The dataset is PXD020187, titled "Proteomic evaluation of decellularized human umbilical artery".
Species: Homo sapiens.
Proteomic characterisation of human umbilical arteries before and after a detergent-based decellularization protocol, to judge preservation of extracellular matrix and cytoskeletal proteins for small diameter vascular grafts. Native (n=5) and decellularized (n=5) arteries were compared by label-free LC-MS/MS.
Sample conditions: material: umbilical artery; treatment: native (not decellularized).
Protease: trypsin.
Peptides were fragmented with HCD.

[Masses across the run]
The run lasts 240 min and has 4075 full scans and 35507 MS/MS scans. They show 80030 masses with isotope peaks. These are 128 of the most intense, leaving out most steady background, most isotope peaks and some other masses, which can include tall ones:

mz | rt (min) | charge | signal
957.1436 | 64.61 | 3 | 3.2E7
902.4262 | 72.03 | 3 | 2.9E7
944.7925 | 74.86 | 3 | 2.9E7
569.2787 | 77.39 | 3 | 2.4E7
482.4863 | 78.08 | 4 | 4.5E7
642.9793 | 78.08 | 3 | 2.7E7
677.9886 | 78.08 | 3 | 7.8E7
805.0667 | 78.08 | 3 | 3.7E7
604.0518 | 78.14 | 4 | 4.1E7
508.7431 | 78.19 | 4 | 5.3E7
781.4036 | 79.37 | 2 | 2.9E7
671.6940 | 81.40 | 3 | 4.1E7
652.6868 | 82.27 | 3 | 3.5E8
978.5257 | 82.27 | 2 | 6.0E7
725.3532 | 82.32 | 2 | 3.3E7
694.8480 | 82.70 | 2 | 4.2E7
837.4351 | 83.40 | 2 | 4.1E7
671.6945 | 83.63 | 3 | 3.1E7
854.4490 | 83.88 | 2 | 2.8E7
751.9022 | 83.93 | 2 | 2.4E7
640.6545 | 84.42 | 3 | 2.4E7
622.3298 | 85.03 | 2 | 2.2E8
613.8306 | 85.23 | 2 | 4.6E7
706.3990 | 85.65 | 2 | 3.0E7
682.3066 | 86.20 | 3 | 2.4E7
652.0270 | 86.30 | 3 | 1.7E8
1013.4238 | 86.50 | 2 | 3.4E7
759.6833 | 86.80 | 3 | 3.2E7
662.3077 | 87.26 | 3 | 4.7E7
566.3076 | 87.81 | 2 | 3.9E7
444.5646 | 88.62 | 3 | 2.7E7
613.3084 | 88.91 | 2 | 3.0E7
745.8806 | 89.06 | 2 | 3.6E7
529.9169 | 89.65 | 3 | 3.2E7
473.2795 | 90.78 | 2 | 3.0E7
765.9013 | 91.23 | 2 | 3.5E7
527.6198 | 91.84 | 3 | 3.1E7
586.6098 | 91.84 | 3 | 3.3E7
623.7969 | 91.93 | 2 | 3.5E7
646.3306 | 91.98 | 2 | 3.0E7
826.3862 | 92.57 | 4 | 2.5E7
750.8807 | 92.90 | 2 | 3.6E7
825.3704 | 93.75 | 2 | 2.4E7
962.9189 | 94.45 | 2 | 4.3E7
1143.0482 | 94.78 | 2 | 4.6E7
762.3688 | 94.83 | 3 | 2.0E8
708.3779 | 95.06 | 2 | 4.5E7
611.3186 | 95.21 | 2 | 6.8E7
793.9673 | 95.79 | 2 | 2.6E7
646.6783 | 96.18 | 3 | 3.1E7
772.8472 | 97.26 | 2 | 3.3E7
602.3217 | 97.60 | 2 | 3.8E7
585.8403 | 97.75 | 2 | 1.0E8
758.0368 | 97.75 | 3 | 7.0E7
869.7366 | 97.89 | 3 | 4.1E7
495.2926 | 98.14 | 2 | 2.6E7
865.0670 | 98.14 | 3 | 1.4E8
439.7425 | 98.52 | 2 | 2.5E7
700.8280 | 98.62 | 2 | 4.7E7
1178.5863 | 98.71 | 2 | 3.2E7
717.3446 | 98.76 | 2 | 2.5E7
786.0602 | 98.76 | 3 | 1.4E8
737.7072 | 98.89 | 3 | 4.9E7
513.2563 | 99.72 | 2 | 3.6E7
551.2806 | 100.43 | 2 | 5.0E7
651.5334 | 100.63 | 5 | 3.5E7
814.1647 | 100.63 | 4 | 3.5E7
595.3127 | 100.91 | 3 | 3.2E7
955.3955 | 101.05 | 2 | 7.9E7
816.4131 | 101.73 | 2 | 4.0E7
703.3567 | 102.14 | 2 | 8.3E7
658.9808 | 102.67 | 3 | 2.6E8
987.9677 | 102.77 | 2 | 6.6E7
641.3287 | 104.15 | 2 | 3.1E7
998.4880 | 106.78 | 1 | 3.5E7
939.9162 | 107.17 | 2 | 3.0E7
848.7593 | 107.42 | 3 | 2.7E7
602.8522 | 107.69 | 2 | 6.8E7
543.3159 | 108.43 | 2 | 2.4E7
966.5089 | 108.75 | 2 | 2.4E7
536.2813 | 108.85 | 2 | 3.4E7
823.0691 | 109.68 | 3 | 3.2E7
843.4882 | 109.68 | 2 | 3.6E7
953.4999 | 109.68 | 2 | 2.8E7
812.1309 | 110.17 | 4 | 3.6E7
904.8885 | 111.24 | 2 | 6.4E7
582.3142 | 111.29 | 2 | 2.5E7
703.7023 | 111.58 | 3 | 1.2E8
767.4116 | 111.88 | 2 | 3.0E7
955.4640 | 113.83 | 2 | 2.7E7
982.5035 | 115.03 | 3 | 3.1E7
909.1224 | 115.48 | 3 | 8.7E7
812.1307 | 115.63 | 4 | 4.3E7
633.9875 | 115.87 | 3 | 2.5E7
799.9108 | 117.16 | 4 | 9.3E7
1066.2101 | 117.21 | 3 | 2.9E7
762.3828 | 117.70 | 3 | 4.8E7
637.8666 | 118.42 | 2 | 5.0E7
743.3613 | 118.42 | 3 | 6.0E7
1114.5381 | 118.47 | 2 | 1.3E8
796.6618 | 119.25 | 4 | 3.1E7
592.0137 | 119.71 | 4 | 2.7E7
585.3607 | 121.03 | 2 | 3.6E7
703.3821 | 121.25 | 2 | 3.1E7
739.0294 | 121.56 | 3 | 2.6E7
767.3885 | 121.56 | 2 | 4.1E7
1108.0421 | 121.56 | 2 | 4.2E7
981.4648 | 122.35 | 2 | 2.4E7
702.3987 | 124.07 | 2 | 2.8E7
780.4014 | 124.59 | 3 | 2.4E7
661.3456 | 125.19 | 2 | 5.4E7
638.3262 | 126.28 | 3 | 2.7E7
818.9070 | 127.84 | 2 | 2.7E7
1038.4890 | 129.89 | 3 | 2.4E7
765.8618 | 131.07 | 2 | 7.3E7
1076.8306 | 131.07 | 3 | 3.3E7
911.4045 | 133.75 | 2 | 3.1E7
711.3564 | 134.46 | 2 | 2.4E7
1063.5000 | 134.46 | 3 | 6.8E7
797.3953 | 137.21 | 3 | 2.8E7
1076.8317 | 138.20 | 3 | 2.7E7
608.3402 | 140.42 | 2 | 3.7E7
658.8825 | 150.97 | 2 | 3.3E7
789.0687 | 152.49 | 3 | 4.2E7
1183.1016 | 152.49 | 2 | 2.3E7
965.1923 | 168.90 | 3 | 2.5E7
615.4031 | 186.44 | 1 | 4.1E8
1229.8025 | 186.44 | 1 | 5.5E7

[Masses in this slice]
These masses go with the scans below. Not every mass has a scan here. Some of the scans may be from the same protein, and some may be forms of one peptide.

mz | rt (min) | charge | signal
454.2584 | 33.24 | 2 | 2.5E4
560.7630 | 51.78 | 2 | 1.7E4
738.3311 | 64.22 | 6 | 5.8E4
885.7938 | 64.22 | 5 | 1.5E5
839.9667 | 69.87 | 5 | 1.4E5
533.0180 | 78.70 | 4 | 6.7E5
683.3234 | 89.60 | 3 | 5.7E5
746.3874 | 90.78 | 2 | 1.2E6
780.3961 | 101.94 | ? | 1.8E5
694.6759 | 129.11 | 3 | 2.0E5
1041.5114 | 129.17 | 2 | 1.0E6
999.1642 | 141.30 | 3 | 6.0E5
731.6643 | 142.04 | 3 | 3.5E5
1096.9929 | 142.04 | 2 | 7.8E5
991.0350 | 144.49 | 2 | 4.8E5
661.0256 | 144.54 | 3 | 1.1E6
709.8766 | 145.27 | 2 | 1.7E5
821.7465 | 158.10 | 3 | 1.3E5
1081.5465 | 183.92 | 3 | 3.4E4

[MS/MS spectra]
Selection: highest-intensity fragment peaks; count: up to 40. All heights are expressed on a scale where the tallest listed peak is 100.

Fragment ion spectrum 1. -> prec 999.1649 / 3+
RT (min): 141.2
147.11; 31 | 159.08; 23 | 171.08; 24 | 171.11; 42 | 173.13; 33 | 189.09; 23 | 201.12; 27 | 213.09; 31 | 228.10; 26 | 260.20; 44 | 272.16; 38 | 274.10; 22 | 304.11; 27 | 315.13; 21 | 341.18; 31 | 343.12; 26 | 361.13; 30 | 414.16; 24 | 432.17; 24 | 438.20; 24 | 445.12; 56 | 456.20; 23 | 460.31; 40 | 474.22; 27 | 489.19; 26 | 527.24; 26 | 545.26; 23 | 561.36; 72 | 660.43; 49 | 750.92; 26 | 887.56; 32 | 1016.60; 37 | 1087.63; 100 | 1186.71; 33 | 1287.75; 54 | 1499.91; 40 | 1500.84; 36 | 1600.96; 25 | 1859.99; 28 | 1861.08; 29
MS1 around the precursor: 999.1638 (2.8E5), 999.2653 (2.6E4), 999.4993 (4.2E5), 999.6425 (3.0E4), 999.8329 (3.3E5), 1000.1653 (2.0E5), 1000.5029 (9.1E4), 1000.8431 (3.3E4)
Annotation: none made
Proposed peptides: no reliable match

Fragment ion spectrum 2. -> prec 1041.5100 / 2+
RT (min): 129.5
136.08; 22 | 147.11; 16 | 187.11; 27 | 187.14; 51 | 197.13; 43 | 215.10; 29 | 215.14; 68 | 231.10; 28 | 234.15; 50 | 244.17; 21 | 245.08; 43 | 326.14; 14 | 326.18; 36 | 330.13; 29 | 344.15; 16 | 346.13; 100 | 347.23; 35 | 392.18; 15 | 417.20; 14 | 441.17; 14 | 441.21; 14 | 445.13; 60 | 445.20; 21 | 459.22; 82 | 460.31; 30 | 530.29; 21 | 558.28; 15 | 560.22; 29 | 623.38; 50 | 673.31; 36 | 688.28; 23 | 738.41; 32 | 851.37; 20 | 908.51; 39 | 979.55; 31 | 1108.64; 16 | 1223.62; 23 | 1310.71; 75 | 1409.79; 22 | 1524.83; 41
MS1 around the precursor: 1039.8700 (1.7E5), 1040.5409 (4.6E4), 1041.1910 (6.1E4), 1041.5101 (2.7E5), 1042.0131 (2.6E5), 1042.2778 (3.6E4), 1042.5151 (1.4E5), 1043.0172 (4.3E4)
Annotation:
346.13,int(TED)
215.14,b2
187.14,a2
234.15,y2
623.38,y5
197.13,b2-H2O
245.08,int(ED)
908.51,y8
673.31,b6
326.18,b3-H2O
347.23,y3
738.41,y6
979.55,y9
460.31,y4
215.10,int(DV)
330.13,int(DVD)
231.10,int(TE)
187.11,int(VS)
1223.62,y11
136.08,immonium Y
147.11,y1
392.18,int(LDY)
558.28,b5
Proposed peptides:
1) LTEDVDVSDEAGLDYLLSK, 0.99

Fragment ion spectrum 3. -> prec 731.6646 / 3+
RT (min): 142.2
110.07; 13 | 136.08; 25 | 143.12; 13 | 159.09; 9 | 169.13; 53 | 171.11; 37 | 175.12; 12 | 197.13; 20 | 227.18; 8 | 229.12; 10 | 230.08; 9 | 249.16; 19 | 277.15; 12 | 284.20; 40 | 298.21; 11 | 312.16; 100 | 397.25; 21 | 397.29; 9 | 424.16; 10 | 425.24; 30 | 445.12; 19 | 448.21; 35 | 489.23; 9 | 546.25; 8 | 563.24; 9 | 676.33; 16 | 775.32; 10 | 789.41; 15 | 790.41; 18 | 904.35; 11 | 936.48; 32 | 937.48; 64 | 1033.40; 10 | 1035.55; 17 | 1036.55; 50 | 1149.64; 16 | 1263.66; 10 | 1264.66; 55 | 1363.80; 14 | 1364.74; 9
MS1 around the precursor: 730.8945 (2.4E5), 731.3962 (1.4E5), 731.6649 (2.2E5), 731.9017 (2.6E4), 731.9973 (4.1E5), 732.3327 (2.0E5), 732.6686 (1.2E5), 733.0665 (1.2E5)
Annotation:
284.20,b3
171.11,b2
136.08,immonium Y
143.12,a2
110.07,immonium H
904.35,y7
298.21,int(ALL)
1033.40,y8
424.16,int(NDGH)
775.32,y6
159.09,immonium W
489.23,y3
397.29,b4
546.25,y4
Proposed peptides:
1) VALLYLDNEEEENDGHWF, 0.90

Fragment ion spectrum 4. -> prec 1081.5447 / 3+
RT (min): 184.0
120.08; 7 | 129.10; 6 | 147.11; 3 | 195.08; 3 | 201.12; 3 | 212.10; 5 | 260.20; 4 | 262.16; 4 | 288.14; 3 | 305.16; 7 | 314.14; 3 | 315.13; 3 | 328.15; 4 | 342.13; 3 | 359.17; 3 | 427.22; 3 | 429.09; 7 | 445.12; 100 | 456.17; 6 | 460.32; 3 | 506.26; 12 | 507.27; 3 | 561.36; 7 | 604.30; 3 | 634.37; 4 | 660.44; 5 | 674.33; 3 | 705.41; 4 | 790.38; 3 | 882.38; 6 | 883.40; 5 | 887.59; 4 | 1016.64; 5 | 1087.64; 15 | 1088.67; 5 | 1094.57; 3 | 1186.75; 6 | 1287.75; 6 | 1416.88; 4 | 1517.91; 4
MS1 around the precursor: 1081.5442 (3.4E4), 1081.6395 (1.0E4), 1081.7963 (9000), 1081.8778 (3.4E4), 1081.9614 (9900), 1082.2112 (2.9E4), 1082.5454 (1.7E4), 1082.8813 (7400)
Annotation:
1087.64,y10
561.36,y5
120.08,immonium F
1287.75,y12
129.10,y1-H2O
660.44,y6
260.20,y2
147.11,y1
460.32,y4
Proposed peptides:
1) FRLGTSDATGSLQGDSMTETVAENIVTSILK via the M+1 peak, 0.50
2) FRLGTSDATGSLQ[Deamidated]GDSMTETVAENIVTSILK, 0.05
3) another sequence or form, 0.45
The 1 Da shift has two readings: isotope or deamidation.

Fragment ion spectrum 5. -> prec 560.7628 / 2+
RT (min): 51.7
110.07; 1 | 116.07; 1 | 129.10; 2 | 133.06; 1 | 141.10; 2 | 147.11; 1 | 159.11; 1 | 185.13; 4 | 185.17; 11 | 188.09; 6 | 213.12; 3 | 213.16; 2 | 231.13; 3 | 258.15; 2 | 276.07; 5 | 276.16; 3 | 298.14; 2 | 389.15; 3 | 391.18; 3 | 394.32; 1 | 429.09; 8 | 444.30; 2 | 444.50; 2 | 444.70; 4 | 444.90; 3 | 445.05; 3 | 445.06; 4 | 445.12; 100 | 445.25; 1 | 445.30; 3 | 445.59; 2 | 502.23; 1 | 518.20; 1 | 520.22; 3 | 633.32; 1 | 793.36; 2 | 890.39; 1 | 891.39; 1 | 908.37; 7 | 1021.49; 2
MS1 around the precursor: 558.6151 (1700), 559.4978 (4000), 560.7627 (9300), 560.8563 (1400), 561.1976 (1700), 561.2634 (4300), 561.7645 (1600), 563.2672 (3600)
Annotation:
185.17,a2
908.37,y7
391.18,y3
276.16,y2
520.22,y4
213.16,b2
258.15,y2-H2O
129.10,y1-H2O
147.11,y1
502.23,y8-H2O 2+
Proposed peptides:
1) VIDC[Carbamidomethyl]LEDEK, 0.99

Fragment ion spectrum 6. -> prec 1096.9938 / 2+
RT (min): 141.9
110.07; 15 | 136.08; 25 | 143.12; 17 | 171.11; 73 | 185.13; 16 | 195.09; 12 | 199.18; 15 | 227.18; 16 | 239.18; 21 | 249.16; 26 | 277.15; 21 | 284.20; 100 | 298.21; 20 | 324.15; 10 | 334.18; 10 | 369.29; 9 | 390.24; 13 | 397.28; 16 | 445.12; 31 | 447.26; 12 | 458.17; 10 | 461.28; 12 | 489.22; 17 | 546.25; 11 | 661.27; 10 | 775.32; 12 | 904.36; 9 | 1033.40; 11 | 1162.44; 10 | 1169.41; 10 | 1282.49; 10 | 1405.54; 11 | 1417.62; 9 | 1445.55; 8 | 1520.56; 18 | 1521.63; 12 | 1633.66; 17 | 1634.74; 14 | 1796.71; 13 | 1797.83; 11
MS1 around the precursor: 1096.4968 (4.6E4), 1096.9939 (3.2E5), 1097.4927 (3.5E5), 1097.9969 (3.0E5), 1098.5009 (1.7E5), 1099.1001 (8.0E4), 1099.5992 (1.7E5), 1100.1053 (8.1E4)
Same neutral mass as scan 3, at another charge and at about the same time. Shared peaks include scan 3's b2, b3, b4, y3, y4, y6, y7 and y8.
Annotation:
284.20,b3
171.11,b2
249.16,int(LY-CO)
136.08,immonium Y
277.15,int(LY)
298.21,int(ALL)
1520.56,y12
1633.66,y13
143.12,a2
489.22,y3
397.28,b4
227.18,int(LL)
185.13,int(AL)
110.07,immonium H
199.18,int(LL-CO)
390.24,int(LLY)
1796.71,y14
461.28,int(ALLY)
195.09,int(GH)
775.32,y6
546.25,y4
1405.54,y11
1033.40,y8
1162.44,y9
661.27,y5
324.15,int(HW)
904.36,y7
369.29,a4
Proposed peptides:
1) VALLYLDNEEEENDGHWF, 0.99

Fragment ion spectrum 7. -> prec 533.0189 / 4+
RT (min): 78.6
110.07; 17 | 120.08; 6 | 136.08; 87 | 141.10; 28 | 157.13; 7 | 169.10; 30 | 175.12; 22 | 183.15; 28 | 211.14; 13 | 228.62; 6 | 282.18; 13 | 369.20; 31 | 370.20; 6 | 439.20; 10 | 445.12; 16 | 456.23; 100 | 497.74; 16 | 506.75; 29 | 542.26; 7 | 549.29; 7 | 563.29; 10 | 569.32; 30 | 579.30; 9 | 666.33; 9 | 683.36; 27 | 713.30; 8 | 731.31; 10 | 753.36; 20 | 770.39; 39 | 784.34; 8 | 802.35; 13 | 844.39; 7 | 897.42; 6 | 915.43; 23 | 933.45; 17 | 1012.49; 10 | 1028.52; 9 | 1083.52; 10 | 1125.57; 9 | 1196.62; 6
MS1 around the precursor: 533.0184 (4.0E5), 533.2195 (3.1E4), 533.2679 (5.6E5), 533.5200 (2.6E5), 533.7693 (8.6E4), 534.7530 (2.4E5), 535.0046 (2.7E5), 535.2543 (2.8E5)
Annotation:
456.23,y4
136.08,immonium Y
770.39,y7
369.20,y3
569.32,y5
169.10,b2
506.75,b10 2+
183.15,int(PL-CO)
141.10,a2
683.36,y6
175.12,y1
753.36,y7-NH3
933.45,y8
110.07,immonium H
497.74,b10-H2O 2+
211.14,int(PL)
282.18,b3
439.20,y4-NH3
1012.49,b10
1083.52,b11
1028.52,y9-H2O
666.33,y6-NH3
542.26,b11 2+
120.08,immonium F
228.62,y4 2+
1196.62,b12
Proposed peptides:
1) APLASFNHSSALYSNLSGHR, 0.99

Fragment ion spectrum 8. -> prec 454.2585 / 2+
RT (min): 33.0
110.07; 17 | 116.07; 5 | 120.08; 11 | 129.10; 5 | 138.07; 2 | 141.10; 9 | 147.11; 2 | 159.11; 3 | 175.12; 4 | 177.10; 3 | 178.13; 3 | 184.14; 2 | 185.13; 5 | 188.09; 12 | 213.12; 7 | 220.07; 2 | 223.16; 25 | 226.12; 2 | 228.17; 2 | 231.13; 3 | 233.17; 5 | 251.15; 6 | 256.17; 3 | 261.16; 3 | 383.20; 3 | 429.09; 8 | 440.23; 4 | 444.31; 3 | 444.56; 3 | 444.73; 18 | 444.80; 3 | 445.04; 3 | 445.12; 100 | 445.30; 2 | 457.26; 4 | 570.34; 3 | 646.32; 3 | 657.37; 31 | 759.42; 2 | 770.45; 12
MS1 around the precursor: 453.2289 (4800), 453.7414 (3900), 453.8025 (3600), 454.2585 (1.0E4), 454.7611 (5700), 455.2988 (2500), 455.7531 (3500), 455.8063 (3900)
Annotation:
657.37,y6
223.16,a2
110.07,immonium H
770.45,y7
251.15,b2
440.23,y4-NH3
175.12,y1
457.26,y4
383.20,y3-NH3
570.34,y5
Proposed peptides:
1) HISIGPQR, 0.99

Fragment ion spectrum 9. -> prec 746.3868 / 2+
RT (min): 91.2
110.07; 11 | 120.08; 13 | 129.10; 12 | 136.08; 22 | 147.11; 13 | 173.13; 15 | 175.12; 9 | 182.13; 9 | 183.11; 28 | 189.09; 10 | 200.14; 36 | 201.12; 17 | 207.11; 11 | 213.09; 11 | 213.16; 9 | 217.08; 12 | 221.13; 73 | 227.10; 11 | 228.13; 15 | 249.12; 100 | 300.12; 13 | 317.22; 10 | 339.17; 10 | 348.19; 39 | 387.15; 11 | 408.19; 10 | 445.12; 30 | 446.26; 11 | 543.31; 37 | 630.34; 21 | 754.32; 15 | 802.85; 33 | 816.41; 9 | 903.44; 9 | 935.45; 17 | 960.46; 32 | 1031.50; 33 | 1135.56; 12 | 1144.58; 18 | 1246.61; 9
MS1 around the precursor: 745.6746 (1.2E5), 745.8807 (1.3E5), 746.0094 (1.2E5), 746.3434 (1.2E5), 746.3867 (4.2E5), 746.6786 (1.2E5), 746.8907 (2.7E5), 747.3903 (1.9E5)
Annotation:
249.12,b2
221.13,a2
348.19,b3
543.31,y5
1031.50,y11
960.46,y10
630.34,y6
1144.58,y12
147.11,y1
120.08,immonium F
300.12,int(DSP)
129.10,y1-H2O
446.26,y4
227.10,int(PE)
317.22,y3
213.16,int(VL)
903.44,y9
816.41,y8
Proposed peptides:
1) TFVLAGSADSPELGK, 0.99

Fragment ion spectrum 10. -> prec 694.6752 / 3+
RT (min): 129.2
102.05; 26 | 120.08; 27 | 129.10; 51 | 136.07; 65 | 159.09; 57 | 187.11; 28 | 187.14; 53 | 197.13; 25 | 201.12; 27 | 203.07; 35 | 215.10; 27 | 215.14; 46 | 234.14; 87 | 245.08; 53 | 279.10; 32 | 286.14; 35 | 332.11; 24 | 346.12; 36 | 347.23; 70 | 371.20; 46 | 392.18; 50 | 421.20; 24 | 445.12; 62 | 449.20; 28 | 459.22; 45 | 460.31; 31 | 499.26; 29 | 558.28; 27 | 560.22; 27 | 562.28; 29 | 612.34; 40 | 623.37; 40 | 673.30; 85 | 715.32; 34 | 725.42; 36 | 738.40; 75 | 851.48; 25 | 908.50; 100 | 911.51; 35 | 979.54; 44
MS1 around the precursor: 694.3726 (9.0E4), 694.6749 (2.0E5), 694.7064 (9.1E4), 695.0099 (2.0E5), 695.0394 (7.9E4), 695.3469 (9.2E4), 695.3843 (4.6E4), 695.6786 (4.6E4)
Same neutral mass as scan 2, in a different charge state and at about the same time. The peaks in common include that scan's b6, y2, y3, y4, y5, y6, y8 and y9.
Annotation:
908.50,y8
234.14,y2
673.30,b6
738.40,y6
347.23,y3
136.07,immonium Y
187.14,a2
245.08,int(ED)
129.10,y1-H2O
392.18,int(LDY)
215.14,b2
979.54,y9
623.37,y5
346.12,int(TED)
203.07,int(SD)
286.14,int(GLD)
279.10,int(DY)
460.31,y4
449.20,int(GLDY)
187.11,int(VS)
558.28,b5
215.10,int(DV)
201.12,int(LS)
102.05,immonium E
197.13,b2-H2O
851.48,y7
332.11,int(SDE)
Proposed peptides:
1) LTEDVDVSDEAGLDYLLSK, 0.99

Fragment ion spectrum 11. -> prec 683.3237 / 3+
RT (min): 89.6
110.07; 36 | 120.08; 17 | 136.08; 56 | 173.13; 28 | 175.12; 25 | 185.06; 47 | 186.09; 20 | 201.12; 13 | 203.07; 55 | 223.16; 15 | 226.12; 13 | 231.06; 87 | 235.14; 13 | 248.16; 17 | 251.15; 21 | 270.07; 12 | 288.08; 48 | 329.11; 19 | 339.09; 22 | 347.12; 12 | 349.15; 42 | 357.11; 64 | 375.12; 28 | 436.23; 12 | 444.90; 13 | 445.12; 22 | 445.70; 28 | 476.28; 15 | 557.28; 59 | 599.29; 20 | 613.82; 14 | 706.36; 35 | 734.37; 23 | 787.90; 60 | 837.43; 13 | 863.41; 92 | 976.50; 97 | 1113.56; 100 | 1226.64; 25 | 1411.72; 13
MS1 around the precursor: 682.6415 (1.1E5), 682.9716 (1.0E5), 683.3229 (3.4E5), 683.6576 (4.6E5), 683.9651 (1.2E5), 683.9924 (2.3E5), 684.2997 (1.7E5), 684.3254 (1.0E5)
Annotation:
1113.56,y9
976.50,y8
863.41,y7
231.06,b2
357.11,b4-H2O
787.90,y13 2+
557.28,y9 2+
136.08,immonium Y
203.07,a2
288.08,b3
349.15,int(YGQ)
110.07,immonium H
706.36,y12 2+
375.12,b4
1226.64,y10
175.12,y1
734.37,y6
251.15,int(IH)
186.09,int(GQ)
223.16,int(IH-CO)
476.28,y4
613.82,y10 2+
1411.72,y12
837.43,y14 2+
270.07,b3-H2O
347.12,a4
436.23,int(GQIH)
Proposed peptides:
1) DDGSVYGQIHIEEESTIR, 0.99

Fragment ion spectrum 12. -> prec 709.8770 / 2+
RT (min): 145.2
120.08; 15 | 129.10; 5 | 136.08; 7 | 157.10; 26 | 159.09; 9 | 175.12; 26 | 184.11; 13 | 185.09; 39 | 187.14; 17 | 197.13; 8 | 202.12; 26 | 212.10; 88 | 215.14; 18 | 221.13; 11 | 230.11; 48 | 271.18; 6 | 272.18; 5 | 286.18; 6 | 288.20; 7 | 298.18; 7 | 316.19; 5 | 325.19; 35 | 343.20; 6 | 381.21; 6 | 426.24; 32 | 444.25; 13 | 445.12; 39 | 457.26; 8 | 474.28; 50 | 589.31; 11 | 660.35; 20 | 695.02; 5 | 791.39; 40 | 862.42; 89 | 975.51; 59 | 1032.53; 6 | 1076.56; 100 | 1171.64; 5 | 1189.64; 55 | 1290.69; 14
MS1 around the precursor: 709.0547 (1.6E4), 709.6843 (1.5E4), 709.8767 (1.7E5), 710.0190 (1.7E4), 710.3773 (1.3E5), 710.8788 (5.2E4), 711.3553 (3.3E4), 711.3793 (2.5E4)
Annotation:
1076.56,y9
862.42,y7
212.10,b2-H2O
975.51,y8
1189.64,y10
474.28,y3
230.11,b2
791.39,y6
325.19,b3-H2O
426.24,b4-H2O
202.12,a2
175.12,y1
660.35,y5
215.14,int(TL)
187.14,int(TL-CO)
1290.69,y11
444.25,b4
589.31,y4
159.09,immonium W
197.13,int(TL-H2O)
457.26,y3-NH3
288.20,y2
298.18,int(TLT-H2O)
343.20,b3
271.18,y2-NH3
286.18,int(TLA)
316.19,int(TLT)
1171.64,y10-H2O
Proposed peptides:
1) [Carbamidomethyl]-ATLTLAMADWLR, 0.85
2) another sequence or form, 0.15

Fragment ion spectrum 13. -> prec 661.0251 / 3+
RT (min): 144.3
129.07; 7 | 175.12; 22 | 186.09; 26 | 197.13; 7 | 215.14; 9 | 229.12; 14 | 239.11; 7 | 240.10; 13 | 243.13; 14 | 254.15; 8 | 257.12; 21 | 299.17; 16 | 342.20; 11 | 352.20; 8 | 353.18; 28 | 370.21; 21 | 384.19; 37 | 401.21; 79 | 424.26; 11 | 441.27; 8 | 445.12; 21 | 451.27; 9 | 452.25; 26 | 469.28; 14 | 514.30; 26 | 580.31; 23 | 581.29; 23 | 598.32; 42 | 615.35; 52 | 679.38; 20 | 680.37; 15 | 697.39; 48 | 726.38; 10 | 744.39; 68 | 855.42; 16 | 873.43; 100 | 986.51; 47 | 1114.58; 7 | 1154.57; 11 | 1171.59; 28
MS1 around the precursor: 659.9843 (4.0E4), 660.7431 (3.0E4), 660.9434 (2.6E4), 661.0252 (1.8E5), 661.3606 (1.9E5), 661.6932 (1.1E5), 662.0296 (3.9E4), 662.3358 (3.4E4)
Annotation:
873.43,y7
401.21,y3
744.39,y6
615.35,y5
697.39,b6
986.51,y8
598.32,b5
384.19,y3-NH3
1171.59,y10
353.18,b3-NH3
186.09,int(GQ)
514.30,y4
452.25,b4-NH3
580.31,b5-H2O
581.29,b5-NH3
175.12,y1
257.12,b2
370.21,b3
679.38,b6-H2O
299.17,y5-H2O 2+
855.42,y7-H2O
243.13,int(LE)
469.28,b4
229.12,int(VE)
240.10,b2-NH3
342.20,int(LVE)
1154.57,y10-NH3
726.38,y6-H2O
215.14,int(TL)
451.27,b4-H2O
352.20,b3-H2O
441.27,int(LVEV)
197.13,int(TL-H2O)
239.11,b2-H2O
1114.58,y9
Proposed peptides:
1) QQLVEVIGQLEETLPER, 0.99

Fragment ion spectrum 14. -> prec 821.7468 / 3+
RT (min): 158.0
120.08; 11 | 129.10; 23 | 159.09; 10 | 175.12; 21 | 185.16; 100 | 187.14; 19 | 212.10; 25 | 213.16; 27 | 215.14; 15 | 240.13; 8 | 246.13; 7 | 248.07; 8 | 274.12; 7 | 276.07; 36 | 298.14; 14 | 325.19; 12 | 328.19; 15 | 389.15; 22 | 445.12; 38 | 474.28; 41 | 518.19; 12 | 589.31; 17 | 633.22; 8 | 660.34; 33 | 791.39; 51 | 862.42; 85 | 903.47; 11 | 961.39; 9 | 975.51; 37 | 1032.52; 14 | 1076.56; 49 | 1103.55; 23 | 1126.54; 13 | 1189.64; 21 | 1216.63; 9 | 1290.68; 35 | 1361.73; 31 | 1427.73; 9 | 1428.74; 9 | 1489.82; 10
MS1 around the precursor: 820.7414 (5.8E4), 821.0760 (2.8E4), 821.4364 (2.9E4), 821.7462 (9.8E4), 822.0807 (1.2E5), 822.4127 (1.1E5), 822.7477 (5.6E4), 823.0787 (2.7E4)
Relative to scan 12, the neutral mass is about 1044.48 Da heavier. Recurring here: scan 12's y4, y5, y6, y7, y8, y9, y10 and y11.
Annotation:
185.16,a2
862.42,y7
791.39,y6
1076.56,y9
474.28,y3
975.51,y8
276.07,int(DC[Carbamidomethyl])
1290.68,y11
660.34,y5
1361.73,y12
213.16,b2
389.15,int(IDC[Carbamidomethyl])
1189.64,y10
175.12,y1
187.14,int(TL-CO)
589.31,y4
215.14,int(TL)
328.19,b3
518.19,int(DC[Carbamidomethyl]LE)
159.09,immonium W
1489.82,y13
248.07,int(DC[Carbamidomethyl]-CO)
274.12,int(C[Carbamidomethyl]L)
246.13,int(C[Carbamidomethyl]L-CO)
Proposed peptides:
1) VIDC[Carbamidomethyl]LEDEKATLTLAMADWLR, 0.99

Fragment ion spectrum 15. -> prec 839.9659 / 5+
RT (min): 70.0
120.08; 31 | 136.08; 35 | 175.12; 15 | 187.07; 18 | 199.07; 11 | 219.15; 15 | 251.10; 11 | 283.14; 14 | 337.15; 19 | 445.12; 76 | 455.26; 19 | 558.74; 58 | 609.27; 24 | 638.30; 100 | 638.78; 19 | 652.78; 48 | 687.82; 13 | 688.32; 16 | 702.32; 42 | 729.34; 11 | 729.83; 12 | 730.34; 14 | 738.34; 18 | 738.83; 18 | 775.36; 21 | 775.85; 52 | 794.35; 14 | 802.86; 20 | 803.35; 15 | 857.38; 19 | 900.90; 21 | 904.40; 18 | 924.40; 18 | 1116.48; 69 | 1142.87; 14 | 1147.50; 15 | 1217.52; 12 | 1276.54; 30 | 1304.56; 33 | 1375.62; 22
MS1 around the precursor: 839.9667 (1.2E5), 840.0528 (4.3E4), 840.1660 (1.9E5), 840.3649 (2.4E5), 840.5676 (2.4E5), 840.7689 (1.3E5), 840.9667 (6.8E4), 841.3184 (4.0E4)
Annotation:
638.30,y6
1116.48,y10
558.74,y10 2+
775.85,y14 2+
652.78,y12 2+
702.32,y13 2+
136.08,immonium Y
1304.56,y12
120.08,immonium F
1276.54,b11-NH3
609.27,y11 2+
1375.62,b12-NH3
775.36,y7
900.90,y16 2+
802.86,b14-H2O 2+
857.38,y15 2+
337.15,b3-NH3
738.83,b13-NH3 2+
187.07,int(EG)
924.40,b17-H2O 2+
904.40,y8
738.34,b13-H2O 2+
688.32,b12-H2O 2+ isotope
175.12,y1
803.35,b14-NH3 2+
1147.50,b10-NH3
687.82,b12-H2O 2+
1217.52,y11
251.10,int(SY)
Proposed peptides:
1) QPQENTTHVEEVTEAGDSEGEQSYFVSTPDEHPGGHDR, 0.90

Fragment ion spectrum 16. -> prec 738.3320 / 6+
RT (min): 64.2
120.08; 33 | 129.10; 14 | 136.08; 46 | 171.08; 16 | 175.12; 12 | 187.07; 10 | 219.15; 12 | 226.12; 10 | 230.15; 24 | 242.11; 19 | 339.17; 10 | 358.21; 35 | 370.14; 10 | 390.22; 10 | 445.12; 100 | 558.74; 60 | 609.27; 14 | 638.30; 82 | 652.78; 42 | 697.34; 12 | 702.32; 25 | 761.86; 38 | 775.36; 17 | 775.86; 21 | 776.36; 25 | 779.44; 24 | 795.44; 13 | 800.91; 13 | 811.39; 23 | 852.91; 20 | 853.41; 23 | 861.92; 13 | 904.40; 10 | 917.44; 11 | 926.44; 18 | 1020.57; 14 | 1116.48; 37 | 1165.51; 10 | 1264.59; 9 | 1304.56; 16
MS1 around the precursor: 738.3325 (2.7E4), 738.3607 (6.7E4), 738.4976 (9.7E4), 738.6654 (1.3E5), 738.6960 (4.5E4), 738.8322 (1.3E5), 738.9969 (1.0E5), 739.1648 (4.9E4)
Relative to scan 15, the neutral mass is about 229.16 Da heavier. Recurring here: scan 15's y8, y10, y10 2+, y11 2+, y12, y12 2+, y13 2+ and y14 2+.
Annotation:
638.30,y6
558.74,y10 2+
136.08,immonium Y
652.78,y12 2+
761.86,b13 2+
1116.48,y10
358.21,b3
120.08,immonium F
776.36,y14 2+ isotope
702.32,y13 2+
230.15,b2
853.41,b15-H2O 2+ isotope
811.39,b14 2+
775.86,y14 2+
852.91,b15-H2O 2+
926.44,b16 2+
775.36,y7
1304.56,y12
609.27,y11 2+
861.92,b15 2+
175.12,y1
697.34,b12 2+
917.44,b16-H2O 2+
187.07,int(EG)
226.12,int(QP)
904.40,y8
Proposed peptides:
1) TKQPQENTTHVEEVTEAGDSEGEQSYFVSTPDEHPGGHDR, 0.90

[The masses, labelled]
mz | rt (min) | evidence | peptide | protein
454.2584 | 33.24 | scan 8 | HISIGPQR | SYNM
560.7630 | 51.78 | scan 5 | VIDC[Carbamidomethyl]LEDEK | SYNM
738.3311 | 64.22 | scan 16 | TKQPQENTTHVEEVTEAGDSEGEQSYFVSTPDEHPGGHDR | SYNM
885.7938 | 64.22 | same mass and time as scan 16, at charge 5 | TKQPQENTTHVEEVTEAGDSEGEQSYFVSTPDEHPGGHDR | SYNM
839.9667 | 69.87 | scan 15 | QPQENTTHVEEVTEAGDSEGEQSYFVSTPDEHPGGHDR | SYNM
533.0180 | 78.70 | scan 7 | APLASFNHSSALYSNLSGHR | SYNM
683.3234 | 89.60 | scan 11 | DDGSVYGQIHIEEESTIR | SYNM
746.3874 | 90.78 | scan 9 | TFVLAGSADSPELGK | SYNM
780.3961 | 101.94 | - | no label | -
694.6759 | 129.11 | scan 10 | LTEDVDVSDEAGLDYLLSK | SYNM
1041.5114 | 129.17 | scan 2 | LTEDVDVSDEAGLDYLLSK | SYNM
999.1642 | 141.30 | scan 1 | no label | -
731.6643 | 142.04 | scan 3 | VALLYLDNEEEENDGHWF | SYNM
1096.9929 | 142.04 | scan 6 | VALLYLDNEEEENDGHWF | SYNM
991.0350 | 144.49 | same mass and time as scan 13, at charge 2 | QQLVEVIGQLEETLPER | SYNM
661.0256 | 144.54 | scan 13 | QQLVEVIGQLEETLPER | SYNM
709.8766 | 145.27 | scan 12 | [Carbamidomethyl]-ATLTLAMADWLR | SYNM
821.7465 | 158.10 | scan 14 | VIDC[Carbamidomethyl]LEDEKATLTLAMADWLR | SYNM
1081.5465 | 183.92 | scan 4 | FRLGTSDATGSLQGDSMTETVAENIVTSILK via the M+1 peak (uncertain) | SYNM, if the peptide is right

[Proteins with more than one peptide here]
- Scans 2, 3, 5, 6, 7, 8, 9, 10, 11, 12, 13, 14, 15 and 16: 12 peptides of Synemin (SYNM, O15061). These scans cover residues 272-292, 363-382, 692-710, 805-862, 947-963, 1310-1317, 1426-1440 and 1548-1565 of its 1565 residues. Scan 4 may belong here too.